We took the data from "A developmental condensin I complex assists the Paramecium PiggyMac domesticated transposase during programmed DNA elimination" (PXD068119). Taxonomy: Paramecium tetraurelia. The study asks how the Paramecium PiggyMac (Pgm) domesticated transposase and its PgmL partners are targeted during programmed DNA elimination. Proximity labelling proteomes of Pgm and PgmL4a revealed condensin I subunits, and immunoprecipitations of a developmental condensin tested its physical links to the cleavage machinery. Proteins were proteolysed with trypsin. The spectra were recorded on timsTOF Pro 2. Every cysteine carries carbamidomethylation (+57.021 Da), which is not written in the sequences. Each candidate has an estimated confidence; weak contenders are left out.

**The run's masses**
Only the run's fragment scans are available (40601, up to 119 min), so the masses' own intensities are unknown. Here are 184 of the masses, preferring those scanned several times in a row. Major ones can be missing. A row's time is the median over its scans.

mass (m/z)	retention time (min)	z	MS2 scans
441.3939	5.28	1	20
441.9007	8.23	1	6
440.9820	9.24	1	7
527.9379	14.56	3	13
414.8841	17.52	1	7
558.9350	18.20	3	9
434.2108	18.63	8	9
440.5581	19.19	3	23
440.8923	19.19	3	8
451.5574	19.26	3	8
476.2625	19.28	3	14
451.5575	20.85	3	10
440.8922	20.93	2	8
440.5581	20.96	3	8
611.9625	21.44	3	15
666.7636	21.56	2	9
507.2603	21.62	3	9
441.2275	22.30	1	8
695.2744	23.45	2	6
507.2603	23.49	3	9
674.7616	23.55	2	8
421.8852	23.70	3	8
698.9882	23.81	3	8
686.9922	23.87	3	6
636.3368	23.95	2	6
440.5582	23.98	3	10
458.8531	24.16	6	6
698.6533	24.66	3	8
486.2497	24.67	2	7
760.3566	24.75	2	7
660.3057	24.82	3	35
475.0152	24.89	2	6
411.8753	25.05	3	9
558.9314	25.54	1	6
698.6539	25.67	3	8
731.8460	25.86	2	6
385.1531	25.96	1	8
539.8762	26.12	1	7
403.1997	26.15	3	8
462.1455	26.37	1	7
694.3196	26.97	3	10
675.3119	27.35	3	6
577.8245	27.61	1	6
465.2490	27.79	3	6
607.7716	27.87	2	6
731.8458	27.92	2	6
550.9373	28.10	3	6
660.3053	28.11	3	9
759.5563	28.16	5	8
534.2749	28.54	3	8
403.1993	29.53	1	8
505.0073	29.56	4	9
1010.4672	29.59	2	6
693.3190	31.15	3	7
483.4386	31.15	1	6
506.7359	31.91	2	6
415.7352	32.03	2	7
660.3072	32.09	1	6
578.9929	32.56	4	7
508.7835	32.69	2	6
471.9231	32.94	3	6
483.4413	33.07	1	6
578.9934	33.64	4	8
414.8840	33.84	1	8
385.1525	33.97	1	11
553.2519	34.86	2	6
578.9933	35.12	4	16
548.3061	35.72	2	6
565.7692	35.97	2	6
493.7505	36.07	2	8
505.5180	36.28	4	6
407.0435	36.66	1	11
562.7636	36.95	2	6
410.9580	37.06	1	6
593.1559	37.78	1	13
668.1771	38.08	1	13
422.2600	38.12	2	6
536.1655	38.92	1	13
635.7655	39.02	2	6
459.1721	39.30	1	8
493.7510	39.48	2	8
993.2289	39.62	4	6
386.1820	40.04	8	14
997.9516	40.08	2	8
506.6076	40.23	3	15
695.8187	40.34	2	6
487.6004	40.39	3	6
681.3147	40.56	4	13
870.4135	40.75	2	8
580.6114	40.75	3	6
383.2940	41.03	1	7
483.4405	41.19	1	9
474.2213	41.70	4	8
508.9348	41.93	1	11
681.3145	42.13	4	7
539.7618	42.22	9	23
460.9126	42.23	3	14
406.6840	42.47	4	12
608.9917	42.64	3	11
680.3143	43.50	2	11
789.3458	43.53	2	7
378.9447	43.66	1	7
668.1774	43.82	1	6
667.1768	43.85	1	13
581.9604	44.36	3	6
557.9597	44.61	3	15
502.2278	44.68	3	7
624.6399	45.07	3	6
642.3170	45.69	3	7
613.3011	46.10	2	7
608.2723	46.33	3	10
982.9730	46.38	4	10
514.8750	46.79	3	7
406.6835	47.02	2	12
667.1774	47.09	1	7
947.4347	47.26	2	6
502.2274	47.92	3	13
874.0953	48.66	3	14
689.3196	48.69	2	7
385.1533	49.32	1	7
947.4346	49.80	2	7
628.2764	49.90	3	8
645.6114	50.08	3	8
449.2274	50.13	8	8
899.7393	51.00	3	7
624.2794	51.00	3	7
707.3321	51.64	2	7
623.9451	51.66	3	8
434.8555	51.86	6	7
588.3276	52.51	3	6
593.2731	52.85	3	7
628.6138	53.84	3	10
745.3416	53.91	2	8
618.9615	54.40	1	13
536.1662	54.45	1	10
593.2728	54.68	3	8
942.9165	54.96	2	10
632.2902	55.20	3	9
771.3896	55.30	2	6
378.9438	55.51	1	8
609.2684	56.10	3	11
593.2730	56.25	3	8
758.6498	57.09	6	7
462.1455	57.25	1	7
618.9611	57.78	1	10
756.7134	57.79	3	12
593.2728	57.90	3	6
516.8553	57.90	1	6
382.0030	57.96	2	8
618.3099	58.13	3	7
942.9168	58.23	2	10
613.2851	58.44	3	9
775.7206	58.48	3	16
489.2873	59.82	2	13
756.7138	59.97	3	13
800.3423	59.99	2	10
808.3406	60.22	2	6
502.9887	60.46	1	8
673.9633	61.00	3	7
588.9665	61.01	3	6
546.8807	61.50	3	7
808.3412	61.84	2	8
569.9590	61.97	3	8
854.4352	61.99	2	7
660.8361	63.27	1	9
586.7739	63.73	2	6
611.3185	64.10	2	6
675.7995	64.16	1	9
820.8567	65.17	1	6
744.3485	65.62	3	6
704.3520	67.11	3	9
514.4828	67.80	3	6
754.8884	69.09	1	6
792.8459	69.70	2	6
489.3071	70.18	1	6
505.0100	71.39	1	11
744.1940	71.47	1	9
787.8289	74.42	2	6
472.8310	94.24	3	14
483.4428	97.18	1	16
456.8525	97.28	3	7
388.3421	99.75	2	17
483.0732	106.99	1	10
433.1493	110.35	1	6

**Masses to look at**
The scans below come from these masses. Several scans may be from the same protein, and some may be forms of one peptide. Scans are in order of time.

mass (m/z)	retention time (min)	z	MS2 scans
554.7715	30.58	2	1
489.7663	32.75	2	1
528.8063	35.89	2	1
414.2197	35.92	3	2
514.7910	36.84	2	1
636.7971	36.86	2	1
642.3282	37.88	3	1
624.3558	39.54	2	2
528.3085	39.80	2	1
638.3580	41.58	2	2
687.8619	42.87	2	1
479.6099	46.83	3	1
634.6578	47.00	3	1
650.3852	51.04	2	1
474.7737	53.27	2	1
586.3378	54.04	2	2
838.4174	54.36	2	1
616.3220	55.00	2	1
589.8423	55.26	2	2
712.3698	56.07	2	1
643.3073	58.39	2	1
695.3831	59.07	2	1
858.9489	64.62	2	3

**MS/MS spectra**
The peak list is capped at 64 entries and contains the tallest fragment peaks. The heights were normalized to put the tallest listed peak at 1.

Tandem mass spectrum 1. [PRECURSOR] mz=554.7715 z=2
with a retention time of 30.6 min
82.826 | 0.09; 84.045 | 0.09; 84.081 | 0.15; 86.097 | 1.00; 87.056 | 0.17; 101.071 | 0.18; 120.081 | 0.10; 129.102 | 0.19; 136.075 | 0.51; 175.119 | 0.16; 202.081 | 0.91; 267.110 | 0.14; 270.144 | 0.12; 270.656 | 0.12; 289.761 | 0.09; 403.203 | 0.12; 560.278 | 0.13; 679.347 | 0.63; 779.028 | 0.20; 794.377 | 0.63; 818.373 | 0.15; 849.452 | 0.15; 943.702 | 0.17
Match: SNIDYLNNR
Probability: 0.98
Protein: Calcyclin-binding protein (GSPATT00012778001, A0D2K3)
Fragment ions:
| m/z | ion |
|---|---|
| 86.10 | imm L/I |
| 87.06 | imm N |
| 136.08 | imm Y |
| 175.12 | y1 |
| 202.08 | b2 |
| 403.20 | y3 |
| 679.35 | y5 |
| 794.38 | y6 |

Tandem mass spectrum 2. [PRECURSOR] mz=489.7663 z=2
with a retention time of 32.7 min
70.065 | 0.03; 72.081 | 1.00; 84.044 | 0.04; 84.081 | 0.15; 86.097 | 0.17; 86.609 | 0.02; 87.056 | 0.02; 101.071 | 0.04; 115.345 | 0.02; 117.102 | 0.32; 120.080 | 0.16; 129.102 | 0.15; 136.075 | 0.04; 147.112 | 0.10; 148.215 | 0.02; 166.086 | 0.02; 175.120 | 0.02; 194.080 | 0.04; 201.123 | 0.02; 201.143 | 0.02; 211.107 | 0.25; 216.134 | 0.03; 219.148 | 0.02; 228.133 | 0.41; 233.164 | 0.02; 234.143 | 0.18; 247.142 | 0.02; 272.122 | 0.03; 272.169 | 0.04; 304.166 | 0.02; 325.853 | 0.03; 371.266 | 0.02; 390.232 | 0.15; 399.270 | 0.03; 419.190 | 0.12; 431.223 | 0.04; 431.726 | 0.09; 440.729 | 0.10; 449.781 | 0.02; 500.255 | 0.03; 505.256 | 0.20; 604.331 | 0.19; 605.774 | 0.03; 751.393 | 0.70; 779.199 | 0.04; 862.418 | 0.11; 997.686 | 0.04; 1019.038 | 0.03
Match: VQFVDGVSK
Probability: 0.99
Protein: Structural maintenance of chromosomes protein (GSPATT00012024001, A0D0A5)
Fragment ions:
| m/z | ion |
|---|---|
| 72.08 | imm V |
| 84.04 | imm Q-NH3 |
| 84.08 | imm K-NH3 |
| 101.07 | imm Q |
| 120.08 | imm F |
| 129.10 | y1-H2O |
| 147.11 | y1 |
| 211.11 | b2-NH3 |
| 216.13 | y2-H2O |
| 219.15 | FV-CO internal |
| 228.13 | b2 |
| 234.14 | y2 |
| 247.14 | FV internal |
| 272.12 | VDG internal |
| 390.23 | y4 |
| 419.19 | FVDG internal |
| 431.22 | y8-H2O++ |
| 505.26 | y5 |
| 604.33 | y6 |
| 751.39 | y7 |
| 862.42 | y8-NH3 |

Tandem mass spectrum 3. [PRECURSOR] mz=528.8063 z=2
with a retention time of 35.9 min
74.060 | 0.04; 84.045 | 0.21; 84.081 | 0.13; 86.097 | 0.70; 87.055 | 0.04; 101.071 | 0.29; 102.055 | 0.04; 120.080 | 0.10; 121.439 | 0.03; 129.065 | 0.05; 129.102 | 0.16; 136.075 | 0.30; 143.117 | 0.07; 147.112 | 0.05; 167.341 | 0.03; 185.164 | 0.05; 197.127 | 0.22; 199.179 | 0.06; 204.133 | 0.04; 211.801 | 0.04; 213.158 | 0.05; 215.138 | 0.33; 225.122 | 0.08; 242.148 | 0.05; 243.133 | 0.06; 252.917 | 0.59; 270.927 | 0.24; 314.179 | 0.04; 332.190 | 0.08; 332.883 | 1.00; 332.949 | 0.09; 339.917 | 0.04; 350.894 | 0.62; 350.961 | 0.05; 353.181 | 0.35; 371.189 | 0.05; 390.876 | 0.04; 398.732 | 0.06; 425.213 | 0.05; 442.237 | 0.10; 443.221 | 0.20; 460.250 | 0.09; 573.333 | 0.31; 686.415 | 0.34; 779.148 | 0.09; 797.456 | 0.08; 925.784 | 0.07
Match: ELQLIQQGK
Probability: 0.99
Protein: Structural maintenance of chromosomes protein (GSPATT00012024001, A0D0A5)
Fragment ions:
| m/z | ion |
|---|---|
| 84.05 | imm E-H2O |
| 84.08 | imm K-NH3 |
| 86.10 | imm L/I |
| 101.07 | imm Q |
| 102.06 | a1 |
| 129.10 | y1-H2O |
| 147.11 | y1 |
| 204.13 | y2 |
| 215.14 | a2 |
| 225.12 | b2-H2O |
| 243.13 | b2 |
| 314.18 | y3-H2O |
| 332.19 | y3 |
| 353.18 | b3-H2O |
| 371.19 | b3 |
| 442.24 | y4-H2O |
| 443.22 | y4-NH3 |
| 460.25 | y4 |
| 573.33 | y5 |
| 686.42 | y6 |
| 797.46 | y7-NH3 |

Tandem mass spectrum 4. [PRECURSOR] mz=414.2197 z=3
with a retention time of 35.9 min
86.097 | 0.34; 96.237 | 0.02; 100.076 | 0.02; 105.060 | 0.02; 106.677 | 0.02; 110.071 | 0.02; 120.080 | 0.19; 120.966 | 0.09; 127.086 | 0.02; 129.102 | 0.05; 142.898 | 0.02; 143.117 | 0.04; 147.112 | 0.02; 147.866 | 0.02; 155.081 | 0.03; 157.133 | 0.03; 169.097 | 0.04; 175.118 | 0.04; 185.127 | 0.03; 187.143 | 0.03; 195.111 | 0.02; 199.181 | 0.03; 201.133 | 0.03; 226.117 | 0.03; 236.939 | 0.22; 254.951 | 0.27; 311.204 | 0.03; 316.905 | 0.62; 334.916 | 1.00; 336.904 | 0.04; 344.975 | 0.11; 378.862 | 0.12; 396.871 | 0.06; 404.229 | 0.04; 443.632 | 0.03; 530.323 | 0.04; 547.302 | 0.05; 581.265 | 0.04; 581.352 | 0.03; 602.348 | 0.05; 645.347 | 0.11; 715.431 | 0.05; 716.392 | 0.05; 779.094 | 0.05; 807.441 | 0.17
Match: none found

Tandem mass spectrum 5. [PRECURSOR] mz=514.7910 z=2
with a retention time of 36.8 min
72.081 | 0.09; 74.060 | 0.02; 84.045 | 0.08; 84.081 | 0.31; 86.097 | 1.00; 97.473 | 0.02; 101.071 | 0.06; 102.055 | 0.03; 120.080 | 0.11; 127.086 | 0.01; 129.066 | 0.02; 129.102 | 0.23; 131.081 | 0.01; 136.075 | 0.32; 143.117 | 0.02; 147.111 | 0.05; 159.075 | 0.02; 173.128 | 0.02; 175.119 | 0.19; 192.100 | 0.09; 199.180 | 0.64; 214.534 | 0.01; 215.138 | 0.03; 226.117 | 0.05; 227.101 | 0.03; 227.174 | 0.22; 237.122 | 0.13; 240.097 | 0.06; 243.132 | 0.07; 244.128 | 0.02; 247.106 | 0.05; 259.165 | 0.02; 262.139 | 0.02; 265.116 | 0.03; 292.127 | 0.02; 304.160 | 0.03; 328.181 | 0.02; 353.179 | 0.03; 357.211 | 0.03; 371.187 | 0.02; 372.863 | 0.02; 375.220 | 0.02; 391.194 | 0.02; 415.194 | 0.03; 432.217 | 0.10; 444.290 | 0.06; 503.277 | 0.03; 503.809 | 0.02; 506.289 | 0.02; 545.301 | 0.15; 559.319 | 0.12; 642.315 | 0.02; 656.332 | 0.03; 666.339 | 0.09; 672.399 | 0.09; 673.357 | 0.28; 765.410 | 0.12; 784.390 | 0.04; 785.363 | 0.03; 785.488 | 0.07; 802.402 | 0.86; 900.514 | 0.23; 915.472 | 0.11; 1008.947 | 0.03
Match: LLEQLQER
Probability: 0.99
Protein: Structural maintenance of chromosomes protein (GSPATT00012024001, A0D0A5)
Fragment ions:
| m/z | ion |
|---|---|
| 84.05 | imm E-H2O |
| 86.10 | imm L/I |
| 101.07 | imm Q |
| 102.06 | imm E |
| 175.12 | y1 |
| 199.18 | a2 |
| 215.14 | LE-CO internal |
| 227.17 | b2 |
| 243.13 | LE internal |
| 304.16 | y2 |
| 328.18 | y5-H2O++ |
| 353.18 | LEQ-H2O internal |
| 371.19 | LEQ internal |
| 415.19 | y3-NH3 |
| 432.22 | y3 |
| 545.30 | y4 |
| 656.33 | y5-NH3 |
| 673.36 | y5 |
| 784.39 | y6-H2O |
| 802.40 | y6 |
Looks chimeric with: KDLIDVAVR (2+), giving b2 244.13, b3 357.21, y4 444.29, y5 559.32, y6 672.40, y7 785.49, y8 900.51

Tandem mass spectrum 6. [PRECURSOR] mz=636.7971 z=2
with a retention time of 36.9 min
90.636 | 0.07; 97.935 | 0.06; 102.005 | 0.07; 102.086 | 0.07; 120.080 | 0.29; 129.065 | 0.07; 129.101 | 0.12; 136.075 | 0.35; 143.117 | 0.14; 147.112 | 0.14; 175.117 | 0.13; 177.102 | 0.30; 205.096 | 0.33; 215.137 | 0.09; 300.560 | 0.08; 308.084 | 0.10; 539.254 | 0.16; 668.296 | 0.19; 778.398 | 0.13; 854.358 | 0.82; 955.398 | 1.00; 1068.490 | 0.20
Match: GFITGEEGGYSR
Probability: 0.99
Protein: Eukaryotic translation initiation factor 3 subunit I (GSPATT00003370001, A0DZD4)
Fragment ions:
| m/z | ion |
|---|---|
| 120.08 | imm F |
| 136.08 | imm Y |
| 175.12 | y1 |
| 177.10 | a2 |
| 205.10 | b2 |
| 215.14 | IT internal |
| 539.25 | y5 |
| 668.30 | y6 |
| 854.36 | y8 |
| 955.40 | y9 |
| 1068.49 | y10 |

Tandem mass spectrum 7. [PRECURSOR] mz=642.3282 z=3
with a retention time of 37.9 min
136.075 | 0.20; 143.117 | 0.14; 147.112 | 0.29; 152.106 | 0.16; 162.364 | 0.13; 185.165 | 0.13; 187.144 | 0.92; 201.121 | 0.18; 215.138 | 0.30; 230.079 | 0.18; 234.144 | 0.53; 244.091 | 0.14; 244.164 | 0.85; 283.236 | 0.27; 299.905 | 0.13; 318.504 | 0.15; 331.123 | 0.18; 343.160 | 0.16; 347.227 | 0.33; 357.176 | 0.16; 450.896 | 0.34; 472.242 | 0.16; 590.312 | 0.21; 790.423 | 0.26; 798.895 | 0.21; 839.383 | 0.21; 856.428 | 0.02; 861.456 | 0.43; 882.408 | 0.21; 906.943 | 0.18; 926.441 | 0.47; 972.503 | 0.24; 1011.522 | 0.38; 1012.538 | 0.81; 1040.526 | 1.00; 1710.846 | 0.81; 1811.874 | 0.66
Match: LTNDLQNHQASLQDLSK
Probability: 0.99
Protein: a variant or close relative of Uncharacterized protein (GSPATT00038472001, A0CHV3)
Fragment ions:
| m/z | ion |
|---|---|
| 147.11 | y1 |
| 187.14 | a2 |
| 201.12 | SL internal |
| 215.14 | b2 |
| 234.14 | y2 |
| 244.09 | QD internal |
| 331.12 | TND internal |
| 343.16 | NDL internal |
| 347.23 | y3 |
| 357.18 | DLQ internal |
| 590.31 | y5 |
| 790.42 | y7 |
| 798.90 | y14++ |
| 861.46 | y8 |
| 972.50 | y9-NH3 |
| 1710.85 | y15 |
| 1811.87 | y16 |

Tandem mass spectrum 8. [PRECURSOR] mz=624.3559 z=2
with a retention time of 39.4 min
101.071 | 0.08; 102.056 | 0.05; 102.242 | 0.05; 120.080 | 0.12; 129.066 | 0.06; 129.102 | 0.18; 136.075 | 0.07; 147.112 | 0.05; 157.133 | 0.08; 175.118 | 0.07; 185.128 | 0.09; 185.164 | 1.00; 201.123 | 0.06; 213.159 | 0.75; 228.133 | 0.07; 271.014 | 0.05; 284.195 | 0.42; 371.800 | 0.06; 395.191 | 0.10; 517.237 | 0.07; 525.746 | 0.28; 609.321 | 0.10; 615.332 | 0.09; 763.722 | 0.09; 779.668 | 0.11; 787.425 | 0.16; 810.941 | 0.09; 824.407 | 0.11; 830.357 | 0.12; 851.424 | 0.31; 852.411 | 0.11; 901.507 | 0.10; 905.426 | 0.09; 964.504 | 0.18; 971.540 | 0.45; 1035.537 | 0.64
Match: IVAINQTLTM[+15.9949]K
Probability: 0.99
Protein: Uncharacterized protein (GSPATT00038472001, A0CHV3)
Fragment ions:
| m/z | ion |
|---|---|
| 101.07 | imm Q |
| 129.10 | y1-H2O |
| 147.11 | y1 |
| 157.13 | AI-CO internal |
| 185.13 | AI internal |
| 185.16 | a2 |
| 213.16 | b2 |
| 228.13 | IN internal |
| 284.20 | b3 |
| 395.19 | y3 |
| 609.32 | y5 |
| 787.43 | y7-CH4SO |
| 851.42 | y7 |
| 964.50 | y8 |
| 971.54 | y9-CH4SO |
| 1035.54 | y9 |

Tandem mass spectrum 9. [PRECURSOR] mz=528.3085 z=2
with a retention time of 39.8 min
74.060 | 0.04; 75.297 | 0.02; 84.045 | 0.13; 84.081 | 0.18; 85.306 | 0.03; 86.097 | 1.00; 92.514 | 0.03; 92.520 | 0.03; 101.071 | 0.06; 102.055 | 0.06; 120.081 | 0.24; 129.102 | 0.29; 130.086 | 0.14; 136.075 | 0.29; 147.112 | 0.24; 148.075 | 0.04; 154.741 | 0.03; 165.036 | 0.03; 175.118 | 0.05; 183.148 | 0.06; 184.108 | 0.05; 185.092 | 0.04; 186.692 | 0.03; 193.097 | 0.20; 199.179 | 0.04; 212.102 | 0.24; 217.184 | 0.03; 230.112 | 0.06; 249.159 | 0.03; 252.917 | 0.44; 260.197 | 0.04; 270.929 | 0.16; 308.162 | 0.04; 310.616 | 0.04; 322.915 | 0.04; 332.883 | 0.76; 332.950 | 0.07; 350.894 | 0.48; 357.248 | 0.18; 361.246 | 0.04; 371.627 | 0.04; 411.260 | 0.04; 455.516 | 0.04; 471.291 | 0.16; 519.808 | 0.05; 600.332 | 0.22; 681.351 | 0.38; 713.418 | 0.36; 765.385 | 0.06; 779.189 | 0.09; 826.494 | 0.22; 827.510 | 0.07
Match: QTIIENPIK
Probability: 0.99
Protein: Uncharacterized protein (GSPATT00001143001, A0CVX4)
Fragment ions:
| m/z | ion |
|---|---|
| 74.06 | imm T |
| 84.05 | imm E-H2O |
| 84.08 | imm K-NH3 |
| 86.10 | imm L/I |
| 101.07 | a1 |
| 102.06 | imm E |
| 129.10 | y1-H2O |
| 130.09 | y1-NH3 |
| 147.11 | y1 |
| 212.10 | b2-H2O |
| 230.11 | b2 |
| 260.20 | y2 |
| 357.25 | y3 |
| 471.29 | y4 |
| 600.33 | y5 |
| 681.35 | b6-H2O |
| 713.42 | y6 |
| 826.49 | y7 |

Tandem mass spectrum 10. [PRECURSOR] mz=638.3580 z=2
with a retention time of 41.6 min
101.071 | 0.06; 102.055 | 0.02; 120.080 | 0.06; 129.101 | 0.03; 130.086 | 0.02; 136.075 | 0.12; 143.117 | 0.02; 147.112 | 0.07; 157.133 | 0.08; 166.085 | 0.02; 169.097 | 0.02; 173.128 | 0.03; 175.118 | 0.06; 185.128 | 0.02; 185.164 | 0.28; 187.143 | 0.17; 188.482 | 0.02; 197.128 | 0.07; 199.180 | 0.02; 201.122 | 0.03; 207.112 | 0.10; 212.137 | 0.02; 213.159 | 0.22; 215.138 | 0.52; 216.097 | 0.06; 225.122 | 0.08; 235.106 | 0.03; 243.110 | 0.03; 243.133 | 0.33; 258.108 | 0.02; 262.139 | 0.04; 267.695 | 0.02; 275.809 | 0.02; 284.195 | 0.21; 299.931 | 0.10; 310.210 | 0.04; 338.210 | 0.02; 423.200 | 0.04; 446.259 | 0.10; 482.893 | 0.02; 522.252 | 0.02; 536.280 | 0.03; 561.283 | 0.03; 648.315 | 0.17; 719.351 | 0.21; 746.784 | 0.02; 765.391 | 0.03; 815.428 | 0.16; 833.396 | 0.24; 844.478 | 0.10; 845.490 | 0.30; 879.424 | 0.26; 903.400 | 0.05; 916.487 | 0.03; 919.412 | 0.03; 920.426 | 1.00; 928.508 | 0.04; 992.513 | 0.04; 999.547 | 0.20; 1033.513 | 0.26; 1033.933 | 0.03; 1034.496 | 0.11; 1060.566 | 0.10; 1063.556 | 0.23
Match: IVAINQTLTM[+15.9949]R
Probability: 0.99
Protein: a variant or close relative of Uncharacterized protein (GSPATT00038472001, A0CHV3)
Fragment ions:
| m/z | ion |
|---|---|
| 101.07 | imm Q |
| 175.12 | y1 |
| 185.16 | a2 |
| 213.16 | b2 |
| 284.20 | b3 |
| 423.20 | y3 |
| 536.28 | y4 |
| 765.39 | y6 |
| 815.43 | y7-CH4SO |
| 879.42 | y7 |
| 992.51 | y8 |
| 999.55 | y9-CH4SO |
| 1063.56 | y9 |

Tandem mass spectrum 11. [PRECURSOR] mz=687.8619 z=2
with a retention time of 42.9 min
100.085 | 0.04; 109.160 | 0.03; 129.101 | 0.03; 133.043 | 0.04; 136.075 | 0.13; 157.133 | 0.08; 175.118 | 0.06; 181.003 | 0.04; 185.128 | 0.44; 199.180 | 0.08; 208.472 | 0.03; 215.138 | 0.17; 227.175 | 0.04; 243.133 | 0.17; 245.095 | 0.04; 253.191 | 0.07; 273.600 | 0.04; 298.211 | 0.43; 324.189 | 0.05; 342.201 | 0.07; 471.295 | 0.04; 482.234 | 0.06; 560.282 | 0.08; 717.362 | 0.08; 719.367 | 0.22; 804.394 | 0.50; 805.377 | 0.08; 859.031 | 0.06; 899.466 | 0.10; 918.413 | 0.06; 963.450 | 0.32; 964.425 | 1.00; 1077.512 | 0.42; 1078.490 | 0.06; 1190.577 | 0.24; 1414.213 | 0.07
Match: IALLCSSNNINR
Probability: 0.99
Protein: Nucleoporin (GSPATT00021710001, A0DZS5)
Fragment ions:
| m/z | ion |
|---|---|
| 133.04 | imm C(cam) |
| 157.13 | a2 |
| 175.12 | y1 |
| 185.13 | b2 |
| 199.18 | LL-CO internal |
| 227.18 | LL internal |
| 298.21 | b3 |
| 717.36 | y6 |
| 804.39 | y7 |
| 964.43 | y8 |
| 1077.51 | y9 |

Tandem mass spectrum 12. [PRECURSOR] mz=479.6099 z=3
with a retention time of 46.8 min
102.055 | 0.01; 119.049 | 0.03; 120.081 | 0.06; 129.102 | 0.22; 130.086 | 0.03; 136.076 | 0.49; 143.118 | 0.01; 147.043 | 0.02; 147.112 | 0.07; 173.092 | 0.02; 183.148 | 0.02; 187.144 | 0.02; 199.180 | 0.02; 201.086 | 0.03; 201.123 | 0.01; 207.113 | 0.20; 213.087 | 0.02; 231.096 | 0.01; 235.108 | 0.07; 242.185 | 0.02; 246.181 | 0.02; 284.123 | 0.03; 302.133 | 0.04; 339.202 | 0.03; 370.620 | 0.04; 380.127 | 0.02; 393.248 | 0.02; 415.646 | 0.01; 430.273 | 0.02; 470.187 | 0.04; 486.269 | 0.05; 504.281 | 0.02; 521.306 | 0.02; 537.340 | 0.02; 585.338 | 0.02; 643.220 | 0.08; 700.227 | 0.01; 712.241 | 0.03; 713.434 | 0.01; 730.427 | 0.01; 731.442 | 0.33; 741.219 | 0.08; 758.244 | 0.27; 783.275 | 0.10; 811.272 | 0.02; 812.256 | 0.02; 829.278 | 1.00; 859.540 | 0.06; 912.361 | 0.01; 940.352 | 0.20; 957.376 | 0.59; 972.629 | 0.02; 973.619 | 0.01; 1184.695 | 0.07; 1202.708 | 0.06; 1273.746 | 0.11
Match: YAETLKPIQFVK
Probability: 0.99
Protein: Nucleoporin (GSPATT00021710001, A0DZS5)
Fragment ions:
| m/z | ion |
|---|---|
| 102.06 | imm E |
| 120.08 | imm F |
| 129.10 | y1-H2O |
| 130.09 | y1-NH3 |
| 136.08 | imm Y |
| 147.11 | y1 |
| 207.11 | a2 |
| 235.11 | b2 |
| 246.18 | y2 |
| 284.12 | AET-H2O internal |
| 302.13 | AET internal |
| 339.20 | PIQ internal |
| 393.25 | y3 |
| 430.27 | y7++ |
| 486.27 | PIQF internal |
| 504.28 | y4-NH3 |
| 521.31 | y4 |
| 537.34 | y9++ |
| 585.34 | PIQFV internal |
| 731.44 | y6 |
| 859.54 | y7 |
| 972.63 | y8 |
| 1184.70 | y10-H2O |
| 1202.71 | y10 |
| 1273.75 | y11 |

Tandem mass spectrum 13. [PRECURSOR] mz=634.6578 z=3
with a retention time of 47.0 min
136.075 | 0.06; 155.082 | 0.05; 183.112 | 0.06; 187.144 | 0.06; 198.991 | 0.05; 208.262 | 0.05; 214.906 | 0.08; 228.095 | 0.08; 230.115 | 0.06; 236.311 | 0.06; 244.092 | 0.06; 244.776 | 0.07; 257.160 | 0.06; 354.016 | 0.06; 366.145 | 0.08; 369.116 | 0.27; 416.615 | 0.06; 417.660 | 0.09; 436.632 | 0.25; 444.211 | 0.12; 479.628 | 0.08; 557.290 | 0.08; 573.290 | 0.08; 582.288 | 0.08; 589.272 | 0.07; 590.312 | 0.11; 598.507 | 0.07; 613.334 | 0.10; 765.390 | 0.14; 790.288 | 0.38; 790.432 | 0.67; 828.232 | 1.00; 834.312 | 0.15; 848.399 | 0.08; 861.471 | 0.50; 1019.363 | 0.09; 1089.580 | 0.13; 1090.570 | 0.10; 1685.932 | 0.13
Match: LTNDLQNNQASLQDLSK
Probability: 0.90
Protein: Uncharacterized protein (GSPATT00038472001, A0CHV3)
Fragment ions:
| m/z | ion |
|---|---|
| 187.14 | a2 |
| 444.21 | b4 |
| 557.29 | b5 |
| 573.29 | y5-NH3 |
| 590.31 | y5 |
| 790.43 | y7 |
| 861.47 | y8 |

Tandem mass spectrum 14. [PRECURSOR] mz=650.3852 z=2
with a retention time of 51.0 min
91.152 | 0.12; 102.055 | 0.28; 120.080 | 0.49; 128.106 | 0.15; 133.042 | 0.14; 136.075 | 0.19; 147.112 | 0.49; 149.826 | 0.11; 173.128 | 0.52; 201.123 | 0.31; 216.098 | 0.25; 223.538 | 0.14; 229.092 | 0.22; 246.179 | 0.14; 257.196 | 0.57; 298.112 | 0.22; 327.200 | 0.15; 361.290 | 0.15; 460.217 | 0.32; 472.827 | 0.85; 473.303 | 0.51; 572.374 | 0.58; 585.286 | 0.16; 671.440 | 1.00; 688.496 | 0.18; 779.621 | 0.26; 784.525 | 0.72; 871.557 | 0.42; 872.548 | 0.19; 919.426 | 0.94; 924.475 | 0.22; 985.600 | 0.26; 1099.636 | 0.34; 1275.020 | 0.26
Match: VTNNSIVVNLVK
Probability: 0.99
Protein: a variant or close relative of Calcyclin-binding protein (GSPATT00012778001, A0D2K3)
Fragment ions:
| m/z | ion |
|---|---|
| 147.11 | y1 |
| 173.13 | a2 |
| 201.12 | b2 |
| 216.10 | TN internal |
| 229.09 | NN internal |
| 246.18 | y2 |
| 327.20 | VNL internal |
| 473.30 | y4 |
| 572.37 | y5 |
| 671.44 | y6 |
| 784.53 | y7 |
| 871.56 | y8 |
| 924.48 | b9-NH3 |
| 985.60 | y9 |
| 1099.64 | y10 |

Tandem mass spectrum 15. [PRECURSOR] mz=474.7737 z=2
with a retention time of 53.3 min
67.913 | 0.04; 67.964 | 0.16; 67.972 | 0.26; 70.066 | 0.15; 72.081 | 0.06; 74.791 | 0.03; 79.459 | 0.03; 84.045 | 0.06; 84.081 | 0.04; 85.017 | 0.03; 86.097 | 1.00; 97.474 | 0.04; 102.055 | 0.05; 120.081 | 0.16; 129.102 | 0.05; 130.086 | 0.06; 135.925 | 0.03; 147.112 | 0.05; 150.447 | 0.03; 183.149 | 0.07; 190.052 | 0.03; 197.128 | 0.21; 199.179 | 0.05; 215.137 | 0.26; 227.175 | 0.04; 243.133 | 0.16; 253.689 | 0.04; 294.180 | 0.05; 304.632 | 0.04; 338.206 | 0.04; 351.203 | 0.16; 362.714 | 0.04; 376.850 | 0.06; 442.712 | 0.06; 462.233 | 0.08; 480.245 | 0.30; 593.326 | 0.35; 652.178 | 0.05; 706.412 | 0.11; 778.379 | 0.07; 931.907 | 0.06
Match: EIIIEGFK
Probability: 0.99
Protein: Structural maintenance of chromosomes protein (GSPATT00012024001, A0D0A5)
Fragment ions:
| m/z | ion |
|---|---|
| 84.05 | imm E-H2O |
| 84.08 | imm K-NH3 |
| 86.10 | imm L/I |
| 102.06 | a1 |
| 120.08 | imm F |
| 129.10 | y1-H2O |
| 130.09 | y1-NH3 |
| 147.11 | y1 |
| 199.18 | II-CO internal |
| 215.14 | a2 |
| 227.18 | II internal |
| 243.13 | b2 |
| 294.18 | y2 |
| 338.21 | b3-H2O |
| 351.20 | y3 |
| 462.23 | y4-H2O |
| 480.25 | y4 |
| 593.33 | y5 |
| 706.41 | y6 |

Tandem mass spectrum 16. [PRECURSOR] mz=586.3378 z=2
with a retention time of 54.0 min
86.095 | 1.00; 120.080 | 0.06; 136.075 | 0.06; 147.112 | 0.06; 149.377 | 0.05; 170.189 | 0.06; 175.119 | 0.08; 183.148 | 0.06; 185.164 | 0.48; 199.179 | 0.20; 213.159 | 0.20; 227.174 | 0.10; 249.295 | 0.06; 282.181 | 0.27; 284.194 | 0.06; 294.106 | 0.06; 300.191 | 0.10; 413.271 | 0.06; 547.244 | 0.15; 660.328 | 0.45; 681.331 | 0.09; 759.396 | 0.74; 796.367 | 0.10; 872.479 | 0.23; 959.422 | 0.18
Match: VSLLVIENER
Probability: 0.99
Protein: Uncharacterized protein (GSPATT00038472001, A0CHV3)
Fragment ions:
| m/z | ion |
|---|---|
| 86.10 | imm L/I |
| 175.12 | y1 |
| 185.16 | LV-CO internal |
| 199.18 | LL-CO internal |
| 213.16 | LV internal |
| 227.17 | LL internal |
| 282.18 | b3-H2O |
| 300.19 | b3 |
| 413.27 | b4 |
| 547.24 | y4 |
| 660.33 | y5 |
| 759.40 | y6 |
| 872.48 | y7 |

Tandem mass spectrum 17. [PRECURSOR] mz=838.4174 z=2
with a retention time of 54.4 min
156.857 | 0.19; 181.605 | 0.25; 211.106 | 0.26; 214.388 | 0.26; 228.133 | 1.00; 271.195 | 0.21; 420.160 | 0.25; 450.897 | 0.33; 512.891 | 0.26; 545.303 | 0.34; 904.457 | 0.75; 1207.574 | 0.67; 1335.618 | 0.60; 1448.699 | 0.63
Match: VQLQSDTPFDQEIR
Probability: 0.90
Protein: Nucleoporin (GSPATT00021710001, A0DZS5)
Fragment ions:
| m/z | ion |
|---|---|
| 211.11 | b2-NH3 |
| 228.13 | b2 |
| 545.30 | y4 |
| 904.46 | y7 |
| 1207.57 | y10 |
| 1335.62 | y11 |
| 1448.70 | y12 |

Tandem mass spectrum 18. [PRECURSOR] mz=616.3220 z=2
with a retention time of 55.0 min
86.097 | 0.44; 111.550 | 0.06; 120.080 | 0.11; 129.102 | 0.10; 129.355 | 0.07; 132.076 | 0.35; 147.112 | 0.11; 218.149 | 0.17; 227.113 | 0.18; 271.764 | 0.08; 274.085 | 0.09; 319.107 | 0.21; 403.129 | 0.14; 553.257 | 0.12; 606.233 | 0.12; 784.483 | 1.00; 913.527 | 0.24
Match: GGGM[+15.9949]EPTIAAIAK
Probability: 0.90
Protein: Chromosome undetermined scaffold_13, whole genome shotgun sequence (GSPATT00005547001, A0BUT4)
Fragment ions:
| m/z | ion |
|---|---|
| 86.10 | imm L/I |
| 129.10 | y1-H2O |
| 147.11 | y1 |
| 218.15 | y2 |
| 319.11 | b4 |
| 784.48 | y8 |
| 913.53 | y9 |

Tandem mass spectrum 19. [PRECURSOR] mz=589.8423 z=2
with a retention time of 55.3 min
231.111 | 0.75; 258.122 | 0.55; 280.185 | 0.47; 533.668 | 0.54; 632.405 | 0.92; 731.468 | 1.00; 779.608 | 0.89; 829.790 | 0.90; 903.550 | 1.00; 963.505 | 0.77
Match: QFTAVTGLTLK
Probability: 0.90
Protein: Nucleoporin (GSPATT00021710001, A0DZS5)
Fragment ions:
| m/z | ion |
|---|---|
| 258.12 | b2-H2O |
| 632.41 | y6 |
| 731.47 | y7 |
| 903.55 | y9 |

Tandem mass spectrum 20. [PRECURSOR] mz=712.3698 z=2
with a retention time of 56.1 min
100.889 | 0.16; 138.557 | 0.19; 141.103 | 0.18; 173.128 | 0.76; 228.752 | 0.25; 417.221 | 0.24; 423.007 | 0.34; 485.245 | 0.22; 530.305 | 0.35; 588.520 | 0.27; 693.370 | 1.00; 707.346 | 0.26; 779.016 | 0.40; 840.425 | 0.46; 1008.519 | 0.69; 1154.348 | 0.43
Match: SIGTGPAFYLGANR
Probability: 0.90
Protein: Serine aminopeptidase S33 domain-containing protein (GSPATT00016944001, A0DHP0)
Fragment ions:
| m/z | ion |
|---|---|
| 173.13 | a2 |
| 417.22 | y4 |
| 530.31 | y5 |
| 693.37 | y6 |
| 840.43 | y7 |
| 1008.52 | y9 |

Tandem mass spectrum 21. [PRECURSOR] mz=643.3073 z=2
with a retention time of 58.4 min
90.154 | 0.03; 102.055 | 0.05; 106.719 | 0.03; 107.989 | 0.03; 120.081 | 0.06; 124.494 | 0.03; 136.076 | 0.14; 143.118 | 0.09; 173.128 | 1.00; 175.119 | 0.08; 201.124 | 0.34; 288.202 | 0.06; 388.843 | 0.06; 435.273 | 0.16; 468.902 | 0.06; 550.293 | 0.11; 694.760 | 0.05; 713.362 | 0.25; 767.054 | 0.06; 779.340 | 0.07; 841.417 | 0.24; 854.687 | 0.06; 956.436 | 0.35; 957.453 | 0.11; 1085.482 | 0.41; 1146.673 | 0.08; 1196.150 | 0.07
Match: SLEDQYDFIR
Probability: 0.99
Protein: Structural maintenance of chromosomes protein (GSPATT00012024001, A0D0A5)
Fragment ions:
| m/z | ion |
|---|---|
| 102.06 | imm E |
| 120.08 | imm F |
| 136.08 | imm Y |
| 173.13 | a2 |
| 175.12 | y1 |
| 201.12 | b2 |
| 288.20 | y2 |
| 435.27 | y3 |
| 550.29 | y4 |
| 713.36 | y5 |
| 841.42 | y6 |
| 956.44 | y7 |
| 1085.48 | y8 |

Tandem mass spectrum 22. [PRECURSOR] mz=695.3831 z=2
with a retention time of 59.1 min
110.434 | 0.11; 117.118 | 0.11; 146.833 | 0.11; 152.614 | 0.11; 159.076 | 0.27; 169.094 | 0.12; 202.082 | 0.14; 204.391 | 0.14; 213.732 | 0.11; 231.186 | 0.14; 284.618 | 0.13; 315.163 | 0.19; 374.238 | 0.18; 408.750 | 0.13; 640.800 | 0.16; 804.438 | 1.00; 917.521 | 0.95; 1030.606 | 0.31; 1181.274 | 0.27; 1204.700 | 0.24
Match: SASNILTSELNIK
Probability: 0.90
Protein: Uncharacterized protein (GSPATT00001143001, A0CVX4)
Fragment ions:
| m/z | ion |
|---|---|
| 159.08 | b2 |
| 202.08 | SN internal |
| 315.16 | SNI internal |
| 374.24 | y3 |
| 804.44 | y7 |
| 917.52 | y8 |
| 1030.61 | y9 |

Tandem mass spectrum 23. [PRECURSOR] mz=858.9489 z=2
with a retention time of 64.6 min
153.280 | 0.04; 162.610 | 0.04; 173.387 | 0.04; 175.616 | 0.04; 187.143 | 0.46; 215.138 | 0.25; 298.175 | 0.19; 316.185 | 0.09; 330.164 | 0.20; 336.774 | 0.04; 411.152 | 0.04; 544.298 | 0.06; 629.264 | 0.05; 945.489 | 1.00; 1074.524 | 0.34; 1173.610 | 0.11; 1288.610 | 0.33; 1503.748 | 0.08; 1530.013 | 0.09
Match: TITLDVEPSDTIDAVK
Probability: 0.90
Protein: Chromosome undetermined scaffold_13, whole genome shotgun sequence (GSPATT00005547001, A0BUT4)
Fragment ions:
| m/z | ion |
|---|---|
| 187.14 | a2 |
| 215.14 | b2 |
| 298.18 | b3-H2O |
| 316.19 | b3 |
| 330.16 | TLD internal |
| 544.30 | b5 |
| 945.49 | y9 |
| 1074.52 | y10 |
| 1173.61 | y11 |
| 1288.61 | y12 |

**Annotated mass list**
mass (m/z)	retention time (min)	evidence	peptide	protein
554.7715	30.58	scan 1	SNIDYLNNR	Calcyclin-binding protein (A0D2K3)
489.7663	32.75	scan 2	VQFVDGVSK	Structural maintenance of chromosomes protein (A0D0A5)
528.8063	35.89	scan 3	ELQLIQQGK	Structural maintenance of chromosomes protein (A0D0A5)
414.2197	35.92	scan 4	not assigned	-
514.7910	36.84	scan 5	LLEQLQER	Structural maintenance of chromosomes protein (A0D0A5)
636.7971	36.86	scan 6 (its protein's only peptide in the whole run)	GFITGEEGGYSR	Eukaryotic translation initiation factor 3 subunit I (A0DZD4) (rests on one peptide)
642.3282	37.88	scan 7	LTNDLQNHQASLQDLSK	a variant or close relative of Uncharacterized protein (A0CHV3)
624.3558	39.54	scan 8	IVAINQTLTM[+15.9949]K	Uncharacterized protein (A0CHV3)
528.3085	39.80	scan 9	QTIIENPIK	Uncharacterized protein (A0CVX4)
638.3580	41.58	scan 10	IVAINQTLTM[+15.9949]R	a variant or close relative of Uncharacterized protein (A0CHV3)
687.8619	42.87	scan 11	IALLCSSNNINR	Nucleoporin (A0DZS5)
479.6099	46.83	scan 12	YAETLKPIQFVK	Nucleoporin (A0DZS5)
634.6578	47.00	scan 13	LTNDLQNNQASLQDLSK	Uncharacterized protein (A0CHV3)
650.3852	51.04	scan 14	VTNNSIVVNLVK	a variant or close relative of Calcyclin-binding protein (A0D2K3)
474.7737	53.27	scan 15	EIIIEGFK	Structural maintenance of chromosomes protein (A0D0A5)
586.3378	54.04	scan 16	VSLLVIENER	Uncharacterized protein (A0CHV3)
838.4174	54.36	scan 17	VQLQSDTPFDQEIR	Nucleoporin (A0DZS5)
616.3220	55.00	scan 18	GGGM[+15.9949]EPTIAAIAK	Chromosome undetermined scaffold_13, whole genome shotgun sequence (A0BUT4)
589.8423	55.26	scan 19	QFTAVTGLTLK	Nucleoporin (A0DZS5)
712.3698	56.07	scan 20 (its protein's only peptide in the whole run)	SIGTGPAFYLGANR	Serine aminopeptidase S33 domain-containing protein (A0DHP0) (rests on one peptide)
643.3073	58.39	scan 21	SLEDQYDFIR	Structural maintenance of chromosomes protein (A0D0A5)
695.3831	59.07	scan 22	SASNILTSELNIK	Uncharacterized protein (A0CVX4)
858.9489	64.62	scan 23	TITLDVEPSDTIDAVK	Chromosome undetermined scaffold_13, whole genome shotgun sequence (A0BUT4)

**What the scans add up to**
- Scans 1 and 14: 2 peptides of Calcyclin-binding protein (GSPATT00012778001, A0D2K3) or of its close relatives.
- Scans 2, 3, 5, 15 and 21: 5 peptides of Structural maintenance of chromosomes protein (GSPATT00012024001, A0D0A5). These scans cover residues 5-12, 775-783, 887-894, 928-937 and 1156-1164 of its 1179 residues.
- Scans 7, 8, 10, 13 and 16: 5 peptides of Uncharacterized protein (GSPATT00038472001, A0CHV3) or of its close relatives.
- Scans 9 and 22: 2 peptides of Uncharacterized protein (GSPATT00001143001, A0CVX4). These scans cover residues 167-175 and 267-279 of its 536 residues.
- Scans 11, 12, 17 and 19: 4 peptides of Nucleoporin (GSPATT00021710001, A0DZS5). These scans cover residues 478-491, 961-972, 2057-2067 and 2363-2374 of its 2418 residues.
- Scans 18 and 23: 2 peptides of Chromosome undetermined scaffold_13, whole genome shotgun sequence (GSPATT00005547001, A0BUT4). These scans cover residues 12-27 and 75-87 of its 129 residues.